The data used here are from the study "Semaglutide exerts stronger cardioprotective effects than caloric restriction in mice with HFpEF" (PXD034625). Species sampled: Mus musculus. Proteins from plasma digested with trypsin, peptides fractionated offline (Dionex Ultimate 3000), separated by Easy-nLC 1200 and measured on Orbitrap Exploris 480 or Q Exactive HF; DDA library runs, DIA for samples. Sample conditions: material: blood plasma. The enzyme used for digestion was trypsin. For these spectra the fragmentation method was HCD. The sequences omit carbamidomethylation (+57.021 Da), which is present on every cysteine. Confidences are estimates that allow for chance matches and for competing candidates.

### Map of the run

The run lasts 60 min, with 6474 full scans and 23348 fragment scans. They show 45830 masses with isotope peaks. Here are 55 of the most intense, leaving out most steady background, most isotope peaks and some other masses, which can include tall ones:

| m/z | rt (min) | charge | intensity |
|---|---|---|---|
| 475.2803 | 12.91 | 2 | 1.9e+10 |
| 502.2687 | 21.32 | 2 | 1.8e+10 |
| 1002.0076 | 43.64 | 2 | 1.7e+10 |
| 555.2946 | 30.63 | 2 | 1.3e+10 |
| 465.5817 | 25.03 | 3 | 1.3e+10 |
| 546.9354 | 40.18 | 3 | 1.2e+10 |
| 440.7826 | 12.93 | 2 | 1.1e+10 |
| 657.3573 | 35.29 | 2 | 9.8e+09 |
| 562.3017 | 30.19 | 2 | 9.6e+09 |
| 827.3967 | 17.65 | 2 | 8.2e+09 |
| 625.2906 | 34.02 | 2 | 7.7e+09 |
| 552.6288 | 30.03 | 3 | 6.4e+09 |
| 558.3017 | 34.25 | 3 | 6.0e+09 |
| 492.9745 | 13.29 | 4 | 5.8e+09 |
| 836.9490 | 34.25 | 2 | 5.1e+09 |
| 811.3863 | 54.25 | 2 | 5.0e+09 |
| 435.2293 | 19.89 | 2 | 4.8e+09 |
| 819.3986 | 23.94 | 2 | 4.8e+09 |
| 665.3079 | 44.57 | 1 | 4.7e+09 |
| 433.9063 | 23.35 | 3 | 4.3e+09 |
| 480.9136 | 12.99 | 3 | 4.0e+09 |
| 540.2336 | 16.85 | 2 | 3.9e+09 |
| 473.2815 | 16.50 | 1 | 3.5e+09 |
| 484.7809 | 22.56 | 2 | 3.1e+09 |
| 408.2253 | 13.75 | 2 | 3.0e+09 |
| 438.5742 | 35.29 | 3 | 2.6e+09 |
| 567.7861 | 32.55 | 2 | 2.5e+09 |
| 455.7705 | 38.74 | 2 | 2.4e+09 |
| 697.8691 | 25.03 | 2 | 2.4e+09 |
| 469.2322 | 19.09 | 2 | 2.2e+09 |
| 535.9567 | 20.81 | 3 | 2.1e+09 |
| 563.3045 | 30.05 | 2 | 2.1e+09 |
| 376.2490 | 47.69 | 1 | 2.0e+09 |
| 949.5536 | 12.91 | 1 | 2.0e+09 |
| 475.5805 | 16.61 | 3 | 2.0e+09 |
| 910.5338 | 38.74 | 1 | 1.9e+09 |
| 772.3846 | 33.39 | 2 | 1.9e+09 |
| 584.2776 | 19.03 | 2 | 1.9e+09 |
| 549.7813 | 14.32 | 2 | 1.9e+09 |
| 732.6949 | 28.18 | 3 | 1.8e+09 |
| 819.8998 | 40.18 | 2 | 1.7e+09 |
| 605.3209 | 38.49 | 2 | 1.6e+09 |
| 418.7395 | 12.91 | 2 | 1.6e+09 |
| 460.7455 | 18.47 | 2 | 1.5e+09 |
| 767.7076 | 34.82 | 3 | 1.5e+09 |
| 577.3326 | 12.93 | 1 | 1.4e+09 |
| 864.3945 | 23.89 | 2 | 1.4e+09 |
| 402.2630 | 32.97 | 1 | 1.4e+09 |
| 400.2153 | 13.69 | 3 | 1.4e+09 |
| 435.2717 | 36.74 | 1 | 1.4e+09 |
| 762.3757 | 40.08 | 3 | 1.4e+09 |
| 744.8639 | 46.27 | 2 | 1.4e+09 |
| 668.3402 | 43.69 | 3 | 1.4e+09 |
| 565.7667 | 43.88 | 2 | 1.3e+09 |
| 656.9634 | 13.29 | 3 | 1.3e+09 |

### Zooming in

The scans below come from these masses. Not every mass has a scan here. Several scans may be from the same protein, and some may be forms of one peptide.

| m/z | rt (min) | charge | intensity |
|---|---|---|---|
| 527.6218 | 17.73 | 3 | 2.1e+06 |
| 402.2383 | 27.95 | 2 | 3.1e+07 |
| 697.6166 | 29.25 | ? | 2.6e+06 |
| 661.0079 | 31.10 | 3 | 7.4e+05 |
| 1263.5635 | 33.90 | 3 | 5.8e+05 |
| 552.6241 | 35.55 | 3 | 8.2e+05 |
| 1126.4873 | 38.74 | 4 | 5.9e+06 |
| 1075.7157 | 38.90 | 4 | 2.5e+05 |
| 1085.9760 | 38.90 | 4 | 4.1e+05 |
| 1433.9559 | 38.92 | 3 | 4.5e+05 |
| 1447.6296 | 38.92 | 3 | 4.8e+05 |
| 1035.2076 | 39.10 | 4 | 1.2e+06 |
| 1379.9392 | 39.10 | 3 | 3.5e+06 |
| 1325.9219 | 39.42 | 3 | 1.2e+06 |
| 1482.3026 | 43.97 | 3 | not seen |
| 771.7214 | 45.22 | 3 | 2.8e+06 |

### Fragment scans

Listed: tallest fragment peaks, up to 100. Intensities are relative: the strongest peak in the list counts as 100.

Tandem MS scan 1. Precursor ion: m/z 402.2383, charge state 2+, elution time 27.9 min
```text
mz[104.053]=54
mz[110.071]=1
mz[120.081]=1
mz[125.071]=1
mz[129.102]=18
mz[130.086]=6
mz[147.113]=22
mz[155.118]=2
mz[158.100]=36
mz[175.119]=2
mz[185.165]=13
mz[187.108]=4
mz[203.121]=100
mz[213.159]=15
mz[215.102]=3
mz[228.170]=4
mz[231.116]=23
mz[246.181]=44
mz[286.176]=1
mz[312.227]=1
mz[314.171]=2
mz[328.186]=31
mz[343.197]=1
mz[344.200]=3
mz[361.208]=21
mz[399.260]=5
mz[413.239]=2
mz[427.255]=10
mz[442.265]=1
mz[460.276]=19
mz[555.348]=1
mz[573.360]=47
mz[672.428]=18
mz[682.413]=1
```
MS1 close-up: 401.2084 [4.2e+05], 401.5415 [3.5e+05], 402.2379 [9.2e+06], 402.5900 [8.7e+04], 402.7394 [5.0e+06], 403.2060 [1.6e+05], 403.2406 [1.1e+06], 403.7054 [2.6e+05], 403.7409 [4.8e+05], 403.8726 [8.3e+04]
Call: MVIVDVK
Chance of being right: 0.99
Source protein: Pregnancy zone protein (Pzp, Q61838)
Fragment annotation: 104.053: Imm-M | 129.102: y1-H2O+ | 130.086: y1-NH3+ | 147.113: y1+ | 185.165: int. VI-CO | 187.108: int. VD-CO | 203.121: a2+ | 213.159: int. VI | 215.102: int. VD | 228.170: y2-H2O+ | 231.116: b2+ | 246.181: y2+ | 312.227: int. VIV | 314.171: int. VDV | 328.186: int. IVD | 343.197: y3-H2O+ | 344.200: b3+ | 361.208: y3+ | 427.255: int. VIVD | 442.265: y4-H2O+ | 460.276: y4+ | 555.348: y5-H2O+ | 573.360: y5+ | 672.428: y6+

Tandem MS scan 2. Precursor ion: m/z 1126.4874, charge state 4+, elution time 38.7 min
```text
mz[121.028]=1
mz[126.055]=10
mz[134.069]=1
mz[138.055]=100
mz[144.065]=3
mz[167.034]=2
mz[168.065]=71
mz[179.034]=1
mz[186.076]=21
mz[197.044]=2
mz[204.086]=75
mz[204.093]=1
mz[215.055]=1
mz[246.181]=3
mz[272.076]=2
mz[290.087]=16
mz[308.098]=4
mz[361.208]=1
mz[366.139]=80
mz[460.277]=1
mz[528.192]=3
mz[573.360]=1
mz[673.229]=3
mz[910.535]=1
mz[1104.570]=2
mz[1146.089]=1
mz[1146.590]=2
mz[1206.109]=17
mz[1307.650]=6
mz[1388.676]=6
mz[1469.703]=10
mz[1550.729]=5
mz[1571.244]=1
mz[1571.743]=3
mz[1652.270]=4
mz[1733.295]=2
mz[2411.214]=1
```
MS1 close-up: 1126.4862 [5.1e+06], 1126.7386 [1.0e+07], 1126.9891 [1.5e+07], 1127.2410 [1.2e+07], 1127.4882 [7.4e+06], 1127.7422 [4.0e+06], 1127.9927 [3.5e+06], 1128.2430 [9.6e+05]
Call: IN[+2294.8041]VSYTGERPSSNMVIVDVK
Chance of being right: 0.90
Source protein: Pregnancy zone protein (Pzp, Q61838)
Fragment annotation: 138.055: HexNAc fragment | 144.065: HexNAc fragment | 168.065: HexNAc-2H2O | 186.076: HexNAc-H2O | 204.086: HexNAc | 246.181: y2+ | 290.087: NeuGc-H2O | 308.098: NeuGc | 361.208: y3+ | 366.139: HexHexNAc | 460.277: y4+ | 528.192: Hex2HexNAc | 573.360: y5+ | 1104.570: Y0++ | 1206.109: Y1++ | 1307.650: Y2++ | 1388.676: Y3++ | 1469.703: Y4++ | 1550.729: Y5++ | 2411.214: Y1+

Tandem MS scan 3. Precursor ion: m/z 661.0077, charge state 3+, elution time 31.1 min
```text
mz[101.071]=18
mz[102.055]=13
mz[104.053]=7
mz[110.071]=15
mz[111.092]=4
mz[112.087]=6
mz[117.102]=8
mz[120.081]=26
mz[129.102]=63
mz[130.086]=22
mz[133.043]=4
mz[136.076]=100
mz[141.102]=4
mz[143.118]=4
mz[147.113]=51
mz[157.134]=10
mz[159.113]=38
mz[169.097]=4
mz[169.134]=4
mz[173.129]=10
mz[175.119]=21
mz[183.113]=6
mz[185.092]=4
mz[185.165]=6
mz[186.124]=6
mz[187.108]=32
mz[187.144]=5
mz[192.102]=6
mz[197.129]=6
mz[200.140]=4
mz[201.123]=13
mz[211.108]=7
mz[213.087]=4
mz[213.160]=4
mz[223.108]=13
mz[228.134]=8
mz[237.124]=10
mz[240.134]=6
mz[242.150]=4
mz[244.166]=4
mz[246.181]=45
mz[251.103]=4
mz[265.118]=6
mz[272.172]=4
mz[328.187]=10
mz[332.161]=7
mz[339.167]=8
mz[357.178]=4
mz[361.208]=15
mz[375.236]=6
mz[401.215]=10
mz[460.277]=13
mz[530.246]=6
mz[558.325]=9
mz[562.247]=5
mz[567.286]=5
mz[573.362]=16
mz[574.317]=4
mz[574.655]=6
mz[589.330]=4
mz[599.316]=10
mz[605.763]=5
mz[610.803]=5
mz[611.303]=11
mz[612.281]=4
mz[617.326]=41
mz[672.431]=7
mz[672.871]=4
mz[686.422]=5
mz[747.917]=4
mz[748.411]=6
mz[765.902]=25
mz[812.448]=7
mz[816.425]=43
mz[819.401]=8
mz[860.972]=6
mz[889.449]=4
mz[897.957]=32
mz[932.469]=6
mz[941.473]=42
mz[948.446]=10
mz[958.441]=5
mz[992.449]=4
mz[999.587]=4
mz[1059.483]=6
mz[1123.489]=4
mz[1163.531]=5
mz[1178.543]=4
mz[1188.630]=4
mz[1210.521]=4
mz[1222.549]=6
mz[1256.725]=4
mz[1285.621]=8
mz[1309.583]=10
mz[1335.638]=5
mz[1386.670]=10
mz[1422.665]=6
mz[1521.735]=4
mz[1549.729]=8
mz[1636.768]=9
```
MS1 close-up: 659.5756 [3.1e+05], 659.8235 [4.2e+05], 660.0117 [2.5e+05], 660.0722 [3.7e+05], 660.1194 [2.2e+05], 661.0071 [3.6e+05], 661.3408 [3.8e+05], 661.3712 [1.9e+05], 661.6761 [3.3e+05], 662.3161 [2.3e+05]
Compared with scan 1, the neutral mass is about 1177.54 Da heavier. The peaks in common include that scan's y1+, y2+, y3+, y4+, y5+ and y6+. Moved by the same mass: scan 1's b3+ to 1521.735 (b14+ here).
Call: VSYTGERPSSNMVIVDVK
Chance of being right: 0.99
Source protein: Pregnancy zone protein (Pzp, Q61838)
Fragment annotation: 102.055: Imm-E | 104.053: Imm-M | 112.087: Imm-R-NH3 | 129.102: y1-H2O+ | 130.086: y1-NH3+ | 136.076: Imm-Y | 147.113: y1+ | 159.113: a2+ | 169.097: b2-H2O+ | 185.092: int. PS | 185.165: int. VI-CO | 187.108: b2+ | 213.160: int. VI | 223.108: int. SY-CO | 237.124: int. YT-CO | 246.181: y2+ | 251.103: int. SY | 265.118: int. YT | 328.187: int. IVD | 332.161: b3-H2O+ | 361.208: y3+ | 460.277: y4+ | 573.362: y5+ | 672.431: y6+ | 672.871: y12++ | 765.902: y14++ | 816.425: y15++ | 889.449: y16-NH3++ | 897.957: y16++ | 932.469: y17-H2O++ | 941.473: y17++ | 1178.543: b11+ | 1188.630: y11+ | 1309.583: b12+ | 1521.735: b14+

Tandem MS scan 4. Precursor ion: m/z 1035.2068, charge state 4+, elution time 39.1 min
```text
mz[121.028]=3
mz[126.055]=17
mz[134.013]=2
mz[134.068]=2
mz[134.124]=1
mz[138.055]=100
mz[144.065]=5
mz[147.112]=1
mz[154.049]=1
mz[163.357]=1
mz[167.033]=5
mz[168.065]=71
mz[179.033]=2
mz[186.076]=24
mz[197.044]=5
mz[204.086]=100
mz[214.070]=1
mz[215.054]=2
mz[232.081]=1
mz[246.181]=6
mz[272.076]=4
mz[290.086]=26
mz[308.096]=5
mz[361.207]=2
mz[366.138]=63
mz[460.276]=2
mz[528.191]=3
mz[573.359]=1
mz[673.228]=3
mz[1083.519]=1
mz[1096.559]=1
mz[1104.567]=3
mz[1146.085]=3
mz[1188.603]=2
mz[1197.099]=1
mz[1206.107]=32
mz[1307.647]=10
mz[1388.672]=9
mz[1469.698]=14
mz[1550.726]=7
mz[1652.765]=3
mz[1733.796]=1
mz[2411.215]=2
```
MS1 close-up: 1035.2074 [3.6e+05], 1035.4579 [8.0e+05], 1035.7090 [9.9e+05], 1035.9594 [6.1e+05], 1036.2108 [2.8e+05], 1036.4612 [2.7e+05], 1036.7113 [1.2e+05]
Call: IN[+1929.6719]VSYTGERPSSNMVIVDVK
Chance of being right: 0.90
Source protein: Pregnancy zone protein (Pzp, Q61838)
Fragment annotation: 138.055: HexNAc fragment | 144.065: HexNAc fragment | 147.112: y1+ | 168.065: HexNAc-2H2O | 186.076: HexNAc-H2O | 204.086: HexNAc | 246.181: y2+ | 290.086: NeuGc-H2O | 308.096: NeuGc | 361.207: y3+ | 366.138: HexHexNAc | 460.276: y4+ | 528.191: Hex2HexNAc | 573.359: y5+ | 1104.567: Y0++ | 1206.107: Y1++ | 1307.647: Y2++ | 1388.672: Y3++ | 1469.698: Y4++ | 1550.726: Y5++ | 2411.215: Y1+

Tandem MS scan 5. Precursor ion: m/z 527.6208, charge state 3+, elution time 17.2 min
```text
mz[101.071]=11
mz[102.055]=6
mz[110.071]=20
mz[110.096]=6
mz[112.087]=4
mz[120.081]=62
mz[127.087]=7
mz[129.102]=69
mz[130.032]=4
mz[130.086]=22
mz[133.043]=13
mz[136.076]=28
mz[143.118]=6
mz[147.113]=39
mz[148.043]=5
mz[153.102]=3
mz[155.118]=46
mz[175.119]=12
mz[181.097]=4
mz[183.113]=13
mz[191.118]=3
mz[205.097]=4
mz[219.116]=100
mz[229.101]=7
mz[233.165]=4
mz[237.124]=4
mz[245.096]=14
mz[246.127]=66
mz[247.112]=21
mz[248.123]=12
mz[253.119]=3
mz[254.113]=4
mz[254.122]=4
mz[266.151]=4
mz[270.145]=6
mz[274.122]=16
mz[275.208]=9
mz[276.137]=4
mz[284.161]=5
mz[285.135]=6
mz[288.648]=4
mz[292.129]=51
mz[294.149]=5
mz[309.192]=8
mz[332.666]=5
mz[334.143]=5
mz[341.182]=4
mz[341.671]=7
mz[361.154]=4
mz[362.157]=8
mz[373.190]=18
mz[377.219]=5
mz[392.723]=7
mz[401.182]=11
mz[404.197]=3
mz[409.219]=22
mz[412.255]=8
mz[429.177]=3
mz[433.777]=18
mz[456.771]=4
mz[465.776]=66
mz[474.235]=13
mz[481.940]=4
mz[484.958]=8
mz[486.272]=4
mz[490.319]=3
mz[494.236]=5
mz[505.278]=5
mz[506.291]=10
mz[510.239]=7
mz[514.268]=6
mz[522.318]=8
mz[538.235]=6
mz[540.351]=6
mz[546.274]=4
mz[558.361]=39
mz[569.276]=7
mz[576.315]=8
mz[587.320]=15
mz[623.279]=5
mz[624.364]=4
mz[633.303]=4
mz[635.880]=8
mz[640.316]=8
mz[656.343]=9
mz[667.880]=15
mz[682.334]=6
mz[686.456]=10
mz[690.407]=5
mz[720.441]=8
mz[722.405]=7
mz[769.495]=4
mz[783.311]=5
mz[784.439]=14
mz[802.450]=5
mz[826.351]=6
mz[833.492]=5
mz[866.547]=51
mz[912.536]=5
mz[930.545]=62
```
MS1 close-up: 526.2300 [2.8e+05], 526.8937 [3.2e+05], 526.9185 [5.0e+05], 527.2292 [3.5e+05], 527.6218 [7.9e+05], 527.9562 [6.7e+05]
Call: M[+15.9949]VSGFIPM[+15.9949]KPSVKK
Chance of being right: 0.99
Source protein: Pregnancy zone protein (Pzp, Q61838)
Fragment annotation: 120.081: Imm-F | 129.102: y1-H2O+ | 130.086: y1-NH3+ | 147.113: y1+ | 183.113: b2-CH4SO+ | 219.116: a2+ | 229.101: b2-H2O+ | 247.112: b2+ | 266.151: int. PSV-H2O | 270.145: b3-CH4SO+ | 275.208: y2+ | 284.161: int. PSV | 292.129: int. SGF | 334.143: b3+ | 373.190: int. PM[+15.9949]K | 412.255: int. KPSV | 433.777: y8-CH4SO++ | 456.771: y8-H2O++ | 465.776: y8++ | 474.235: b5-CH4SO+ | 486.272: int. IPM[+15.9949]K | 490.319: y9-CH4SO++ | 506.291: precursor-CH4SO+++ | 510.239: a5+ | 522.318: y9++ | 538.235: b5+ | 540.351: y5-H2O+ | 558.361: y5+ | 587.320: b6-CH4SO+ | 624.364: y11++ | 633.303: b6-H2O+ | 635.880: y12-CH4SO++ | 656.343: int. PM[+15.9949]KPSV | 667.880: y12++ | 686.456: y6+ | 769.495: y7-CH4SO+ | 833.492: y7+ | 866.547: y8-CH4SO+ | 912.536: y8-H2O+ | 930.545: y8+

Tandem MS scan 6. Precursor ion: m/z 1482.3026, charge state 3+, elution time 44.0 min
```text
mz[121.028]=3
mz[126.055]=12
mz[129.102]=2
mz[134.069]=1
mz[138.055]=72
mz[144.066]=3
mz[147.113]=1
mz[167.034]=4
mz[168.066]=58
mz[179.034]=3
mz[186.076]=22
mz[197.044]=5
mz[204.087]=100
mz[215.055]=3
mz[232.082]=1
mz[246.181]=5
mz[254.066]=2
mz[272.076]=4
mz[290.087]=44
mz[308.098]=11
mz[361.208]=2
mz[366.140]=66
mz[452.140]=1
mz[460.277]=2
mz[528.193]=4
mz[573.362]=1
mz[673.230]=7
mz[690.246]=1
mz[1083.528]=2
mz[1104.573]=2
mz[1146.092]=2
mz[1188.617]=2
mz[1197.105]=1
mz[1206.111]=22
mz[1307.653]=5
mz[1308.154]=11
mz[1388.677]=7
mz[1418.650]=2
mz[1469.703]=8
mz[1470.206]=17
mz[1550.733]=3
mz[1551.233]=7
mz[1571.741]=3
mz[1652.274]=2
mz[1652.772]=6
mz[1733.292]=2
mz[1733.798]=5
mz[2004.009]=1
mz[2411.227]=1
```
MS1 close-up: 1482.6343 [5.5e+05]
Call: IN[+2236.7623]VSYTGERPSSNMVIVDVK
Chance of being right: 0.90
Source protein: Pregnancy zone protein (Pzp, Q61838)
Fragment annotation: 129.102: y1-H2O+ | 138.055: HexNAc fragment | 144.066: HexNAc fragment | 147.113: y1+ | 168.066: HexNAc-2H2O | 186.076: HexNAc-H2O | 204.087: HexNAc | 246.181: y2+ | 290.087: NeuGc-H2O | 308.098: NeuGc | 361.208: y3+ | 366.140: HexHexNAc | 460.277: y4+ | 528.193: Hex2HexNAc | 573.362: y5+ | 1104.573: Y0++ | 1206.111: Y1++ | 1307.653: Y2++ | 1308.154: Y2++ 13C | 1388.677: Y3++ | 1469.703: Y4++ | 1470.206: Y4++ 13C | 1550.733: Y5++ | 1551.233: Y5++ 13C | 2411.227: Y1+

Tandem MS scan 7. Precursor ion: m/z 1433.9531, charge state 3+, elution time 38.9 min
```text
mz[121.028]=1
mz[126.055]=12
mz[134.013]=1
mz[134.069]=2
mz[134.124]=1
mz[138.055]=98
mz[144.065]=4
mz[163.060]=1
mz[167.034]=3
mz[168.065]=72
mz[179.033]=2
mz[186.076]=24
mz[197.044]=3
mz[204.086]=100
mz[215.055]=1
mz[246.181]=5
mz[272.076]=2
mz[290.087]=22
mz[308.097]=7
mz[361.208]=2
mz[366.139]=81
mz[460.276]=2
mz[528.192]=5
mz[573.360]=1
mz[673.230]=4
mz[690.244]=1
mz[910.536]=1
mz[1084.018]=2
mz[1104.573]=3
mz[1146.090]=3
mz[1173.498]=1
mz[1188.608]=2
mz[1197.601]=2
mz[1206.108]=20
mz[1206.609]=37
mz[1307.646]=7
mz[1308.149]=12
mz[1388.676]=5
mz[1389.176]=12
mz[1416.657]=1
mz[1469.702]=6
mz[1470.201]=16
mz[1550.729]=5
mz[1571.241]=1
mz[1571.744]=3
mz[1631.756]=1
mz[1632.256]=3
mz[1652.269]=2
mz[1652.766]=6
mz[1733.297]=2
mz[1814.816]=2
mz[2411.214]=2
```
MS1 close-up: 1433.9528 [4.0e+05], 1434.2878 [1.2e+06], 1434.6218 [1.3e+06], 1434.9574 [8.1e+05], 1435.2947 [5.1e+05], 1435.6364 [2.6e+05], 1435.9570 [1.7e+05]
Call: IN[+2091.7248]VSYTGERPSSNMVIVDVK
Chance of being right: 0.90
Source protein: Pregnancy zone protein (Pzp, Q61838)
Fragment annotation: 138.055: HexNAc fragment | 144.065: HexNAc fragment | 168.065: HexNAc-2H2O | 186.076: HexNAc-H2O | 204.086: HexNAc | 246.181: y2+ | 290.087: NeuGc-H2O | 308.097: NeuGc | 361.208: y3+ | 366.139: HexHexNAc | 460.276: y4+ | 528.192: Hex2HexNAc | 573.360: y5+ | 1104.573: Y0++ | 1206.108: Y1++ | 1206.609: Y1++ 13C | 1307.646: Y2++ | 1308.149: Y2++ 13C | 1388.676: Y3++ | 1389.176: Y3++ 13C | 1469.702: Y4++ | 1470.201: Y4++ 13C | 1550.729: Y5++ | 2411.214: Y1+

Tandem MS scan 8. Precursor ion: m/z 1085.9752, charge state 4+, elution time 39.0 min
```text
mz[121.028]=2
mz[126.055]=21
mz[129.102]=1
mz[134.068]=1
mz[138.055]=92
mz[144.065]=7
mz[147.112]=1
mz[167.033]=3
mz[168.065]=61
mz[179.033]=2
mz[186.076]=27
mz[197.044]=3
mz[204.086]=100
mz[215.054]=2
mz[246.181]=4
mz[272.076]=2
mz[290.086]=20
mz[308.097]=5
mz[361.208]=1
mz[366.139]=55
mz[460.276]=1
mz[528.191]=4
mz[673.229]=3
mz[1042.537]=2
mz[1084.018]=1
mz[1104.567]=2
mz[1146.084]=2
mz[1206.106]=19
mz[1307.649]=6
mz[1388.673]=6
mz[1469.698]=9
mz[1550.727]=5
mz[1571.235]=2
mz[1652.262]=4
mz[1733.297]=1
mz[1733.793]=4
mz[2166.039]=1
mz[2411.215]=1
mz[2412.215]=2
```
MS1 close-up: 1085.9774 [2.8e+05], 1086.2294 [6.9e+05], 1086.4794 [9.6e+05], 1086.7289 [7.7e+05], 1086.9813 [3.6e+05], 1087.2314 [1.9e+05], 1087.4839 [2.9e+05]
Call: IN[+2132.7513]VSYTGERPSSNMVIVDVK
Chance of being right: 0.90
Source protein: Pregnancy zone protein (Pzp, Q61838)
Fragment annotation: 129.102: y1-H2O+ | 138.055: HexNAc fragment | 144.065: HexNAc fragment | 147.112: y1+ | 168.065: HexNAc-2H2O | 186.076: HexNAc-H2O | 204.086: HexNAc | 246.181: y2+ | 290.086: NeuGc-H2O | 308.097: NeuGc | 361.208: y3+ | 366.139: HexHexNAc | 460.276: y4+ | 528.191: Hex2HexNAc | 1104.567: Y0++ | 1206.106: Y1++ | 1307.649: Y2++ | 1388.673: Y3++ | 1469.698: Y4++ | 1550.727: Y5++ | 2411.215: Y1+ | 2412.215: Y1+ 13C

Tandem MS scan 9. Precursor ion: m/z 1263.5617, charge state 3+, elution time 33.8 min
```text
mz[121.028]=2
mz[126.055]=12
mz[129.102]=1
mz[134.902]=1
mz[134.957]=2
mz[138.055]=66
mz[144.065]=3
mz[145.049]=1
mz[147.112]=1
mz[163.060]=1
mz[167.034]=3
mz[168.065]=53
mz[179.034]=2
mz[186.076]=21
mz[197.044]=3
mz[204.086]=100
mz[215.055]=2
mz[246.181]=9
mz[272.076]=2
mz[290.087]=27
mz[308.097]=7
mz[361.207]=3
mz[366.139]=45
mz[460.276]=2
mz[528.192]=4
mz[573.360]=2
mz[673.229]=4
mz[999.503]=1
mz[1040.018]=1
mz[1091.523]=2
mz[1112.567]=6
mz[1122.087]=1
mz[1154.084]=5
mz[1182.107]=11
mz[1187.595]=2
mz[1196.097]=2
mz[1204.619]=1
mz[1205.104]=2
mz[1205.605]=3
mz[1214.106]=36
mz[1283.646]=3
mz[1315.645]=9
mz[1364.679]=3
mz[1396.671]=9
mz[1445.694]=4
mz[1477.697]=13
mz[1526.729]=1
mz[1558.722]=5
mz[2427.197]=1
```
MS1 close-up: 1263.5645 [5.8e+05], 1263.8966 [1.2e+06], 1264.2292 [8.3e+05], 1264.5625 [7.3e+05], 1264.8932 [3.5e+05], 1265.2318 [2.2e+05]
Call: IN[+1564.5397]VSYTGERPSSNM[+15.9949]VIVDVK
Chance of being right: 0.90
Source protein: Pregnancy zone protein (Pzp, Q61838)
Fragment annotation: 129.102: y1-H2O+ | 138.055: HexNAc fragment | 144.065: HexNAc fragment | 147.112: y1+ | 168.065: HexNAc-2H2O | 186.076: HexNAc-H2O | 204.086: HexNAc | 246.181: y2+ | 290.087: NeuGc-H2O | 308.097: NeuGc | 361.207: y3+ | 366.139: HexHexNAc | 460.276: y4+ | 528.192: Hex2HexNAc | 573.360: y5+ | 1112.567: Y0++ | 1187.595: y11-NH3+ | 1214.106: Y1++ | 1315.645: Y2++ | 1396.671: Y3++ | 1477.697: Y4++ | 1558.722: Y5++ | 2427.197: Y1+

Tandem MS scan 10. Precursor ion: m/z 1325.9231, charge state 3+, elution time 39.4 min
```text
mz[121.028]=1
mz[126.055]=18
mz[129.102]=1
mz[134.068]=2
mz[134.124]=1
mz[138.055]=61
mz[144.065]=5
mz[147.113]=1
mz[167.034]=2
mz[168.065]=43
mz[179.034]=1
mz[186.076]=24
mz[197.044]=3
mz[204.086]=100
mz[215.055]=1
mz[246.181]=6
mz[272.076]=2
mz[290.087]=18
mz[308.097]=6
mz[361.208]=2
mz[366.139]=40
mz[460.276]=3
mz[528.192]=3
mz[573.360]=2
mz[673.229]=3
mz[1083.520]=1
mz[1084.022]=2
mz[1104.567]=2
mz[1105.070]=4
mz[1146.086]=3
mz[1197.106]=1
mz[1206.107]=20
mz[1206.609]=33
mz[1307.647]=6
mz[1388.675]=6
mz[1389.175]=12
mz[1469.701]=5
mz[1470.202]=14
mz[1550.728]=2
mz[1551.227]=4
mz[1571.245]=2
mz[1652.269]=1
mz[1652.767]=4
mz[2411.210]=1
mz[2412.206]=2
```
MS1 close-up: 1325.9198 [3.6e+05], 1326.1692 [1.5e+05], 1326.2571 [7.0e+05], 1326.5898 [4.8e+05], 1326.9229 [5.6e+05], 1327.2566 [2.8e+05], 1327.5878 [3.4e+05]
Call: IN[+1767.6191]VSYTGERPSSNMVIVDVK
Chance of being right: 0.90
Source protein: Pregnancy zone protein (Pzp, Q61838)
Fragment annotation: 129.102: y1-H2O+ | 138.055: HexNAc fragment | 144.065: HexNAc fragment | 147.113: y1+ | 168.065: HexNAc-2H2O | 186.076: HexNAc-H2O | 204.086: HexNAc | 246.181: y2+ | 290.087: NeuGc-H2O | 308.097: NeuGc | 361.208: y3+ | 366.139: HexHexNAc | 460.276: y4+ | 528.192: Hex2HexNAc | 573.360: y5+ | 1104.567: Y0++ | 1105.070: Y0++ 13C | 1206.107: Y1++ | 1206.609: Y1++ 13C | 1307.647: Y2++ | 1388.675: Y3++ | 1389.175: Y3++ 13C | 1469.701: Y4++ | 1470.202: Y4++ 13C | 1550.728: Y5++ | 1551.227: Y5++ 13C | 2411.210: Y1+ | 2412.206: Y1+ 13C

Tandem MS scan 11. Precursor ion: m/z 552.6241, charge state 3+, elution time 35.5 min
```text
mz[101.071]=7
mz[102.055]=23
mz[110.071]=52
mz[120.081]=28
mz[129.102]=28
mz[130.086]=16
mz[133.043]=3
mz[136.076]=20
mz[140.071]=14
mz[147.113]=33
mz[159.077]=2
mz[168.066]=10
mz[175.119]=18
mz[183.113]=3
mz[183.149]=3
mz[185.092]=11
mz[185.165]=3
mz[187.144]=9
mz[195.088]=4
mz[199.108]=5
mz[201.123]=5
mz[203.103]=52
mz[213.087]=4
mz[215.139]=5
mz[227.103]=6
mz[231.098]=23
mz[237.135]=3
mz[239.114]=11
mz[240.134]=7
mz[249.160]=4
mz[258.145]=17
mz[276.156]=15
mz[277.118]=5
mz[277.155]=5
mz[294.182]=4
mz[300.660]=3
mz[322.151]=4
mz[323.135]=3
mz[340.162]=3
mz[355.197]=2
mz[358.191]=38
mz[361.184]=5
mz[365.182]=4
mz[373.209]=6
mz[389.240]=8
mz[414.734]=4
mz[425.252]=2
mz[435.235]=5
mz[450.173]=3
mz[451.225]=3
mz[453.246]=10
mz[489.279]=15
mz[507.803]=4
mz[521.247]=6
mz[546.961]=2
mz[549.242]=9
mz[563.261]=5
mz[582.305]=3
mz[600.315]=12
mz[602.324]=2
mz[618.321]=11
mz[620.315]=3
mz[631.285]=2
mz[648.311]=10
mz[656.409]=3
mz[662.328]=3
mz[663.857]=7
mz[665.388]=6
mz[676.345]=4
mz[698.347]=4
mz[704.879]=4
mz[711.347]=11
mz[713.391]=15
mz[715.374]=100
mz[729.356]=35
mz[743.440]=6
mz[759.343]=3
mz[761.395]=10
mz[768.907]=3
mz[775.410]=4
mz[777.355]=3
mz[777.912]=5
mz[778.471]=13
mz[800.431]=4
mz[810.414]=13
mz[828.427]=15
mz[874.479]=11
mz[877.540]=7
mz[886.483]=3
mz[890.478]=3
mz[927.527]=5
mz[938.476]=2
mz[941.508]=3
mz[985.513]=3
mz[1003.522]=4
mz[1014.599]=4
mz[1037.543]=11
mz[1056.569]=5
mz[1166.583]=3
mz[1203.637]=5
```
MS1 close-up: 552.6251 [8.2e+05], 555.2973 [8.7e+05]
Call: TEVN[-17.0265]TNHVLIYIEK
Chance of being right: 0.40
Competing matches: TEVNTN[-17.0265]HVLIYIEK (0.35)
Too few site-determining ions to place the modification firmly.
Source protein: Pregnancy zone protein (Pzp, Q61838), if the peptide is right
Fragment annotation for the leading candidate: 102.055: Imm-E | 110.071: Imm-H | 129.102: y1-H2O+ | 130.086: y1-NH3+ | 136.076: Imm-Y | 147.113: y1+ | 203.103: a2+ | 213.087: b2-H2O+ | 231.098: b2+ | 258.145: y2-H2O+ | 276.156: y2+ | 389.240: y3+ | 450.173: int. N[-17.0265]TNH | 507.803: y8++ | 663.857: y11++ | 665.388: y5+ | 704.879: y12-NH3++ | 713.391: y12++ | 768.907: y13-H2O++ | 777.912: y13++ | 778.471: y6+ | 877.540: y7+ | 1014.599: y8+

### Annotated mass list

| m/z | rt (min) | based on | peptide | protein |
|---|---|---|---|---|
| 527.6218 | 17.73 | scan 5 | M[+15.9949]VSGFIPM[+15.9949]KPSVKK | Pzp |
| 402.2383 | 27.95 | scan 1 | MVIVDVK | Pzp |
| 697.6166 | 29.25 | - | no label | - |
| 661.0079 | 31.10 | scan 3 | VSYTGERPSSNMVIVDVK | Pzp |
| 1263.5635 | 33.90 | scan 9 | IN[+1564.5397]VSYTGERPSSNM[+15.9949]VIVDVK | Pzp |
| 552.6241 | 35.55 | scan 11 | TEVN[-17.0265]TNHVLIYIEK (only a guess) | Pzp, if the peptide is right |
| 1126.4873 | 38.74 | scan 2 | IN[+2294.8041]VSYTGERPSSNMVIVDVK | Pzp |
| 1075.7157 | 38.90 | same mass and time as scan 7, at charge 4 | IN[+2091.7248]VSYTGERPSSNMVIVDVK | Pzp |
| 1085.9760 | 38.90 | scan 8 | IN[+2132.7513]VSYTGERPSSNMVIVDVK | Pzp |
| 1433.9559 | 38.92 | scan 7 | IN[+2091.7248]VSYTGERPSSNMVIVDVK | Pzp |
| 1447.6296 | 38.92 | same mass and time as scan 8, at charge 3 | IN[+2132.7513]VSYTGERPSSNMVIVDVK | Pzp |
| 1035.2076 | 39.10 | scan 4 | IN[+1929.6719]VSYTGERPSSNMVIVDVK | Pzp |
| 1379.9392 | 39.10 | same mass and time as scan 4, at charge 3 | IN[+1929.6719]VSYTGERPSSNMVIVDVK | Pzp |
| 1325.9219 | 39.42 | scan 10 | IN[+1767.6191]VSYTGERPSSNMVIVDVK | Pzp |
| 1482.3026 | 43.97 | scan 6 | IN[+2236.7623]VSYTGERPSSNMVIVDVK | Pzp |
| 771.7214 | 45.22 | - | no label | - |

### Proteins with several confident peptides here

- Scans 1, 2, 3, 4, 5, 6, 7, 8, 9 and 10: 4 peptides of Pregnancy zone protein (Pzp, Q61838). These scans cover residues 1384-1417 of its 1495 residues. Scan 11 may belong here too.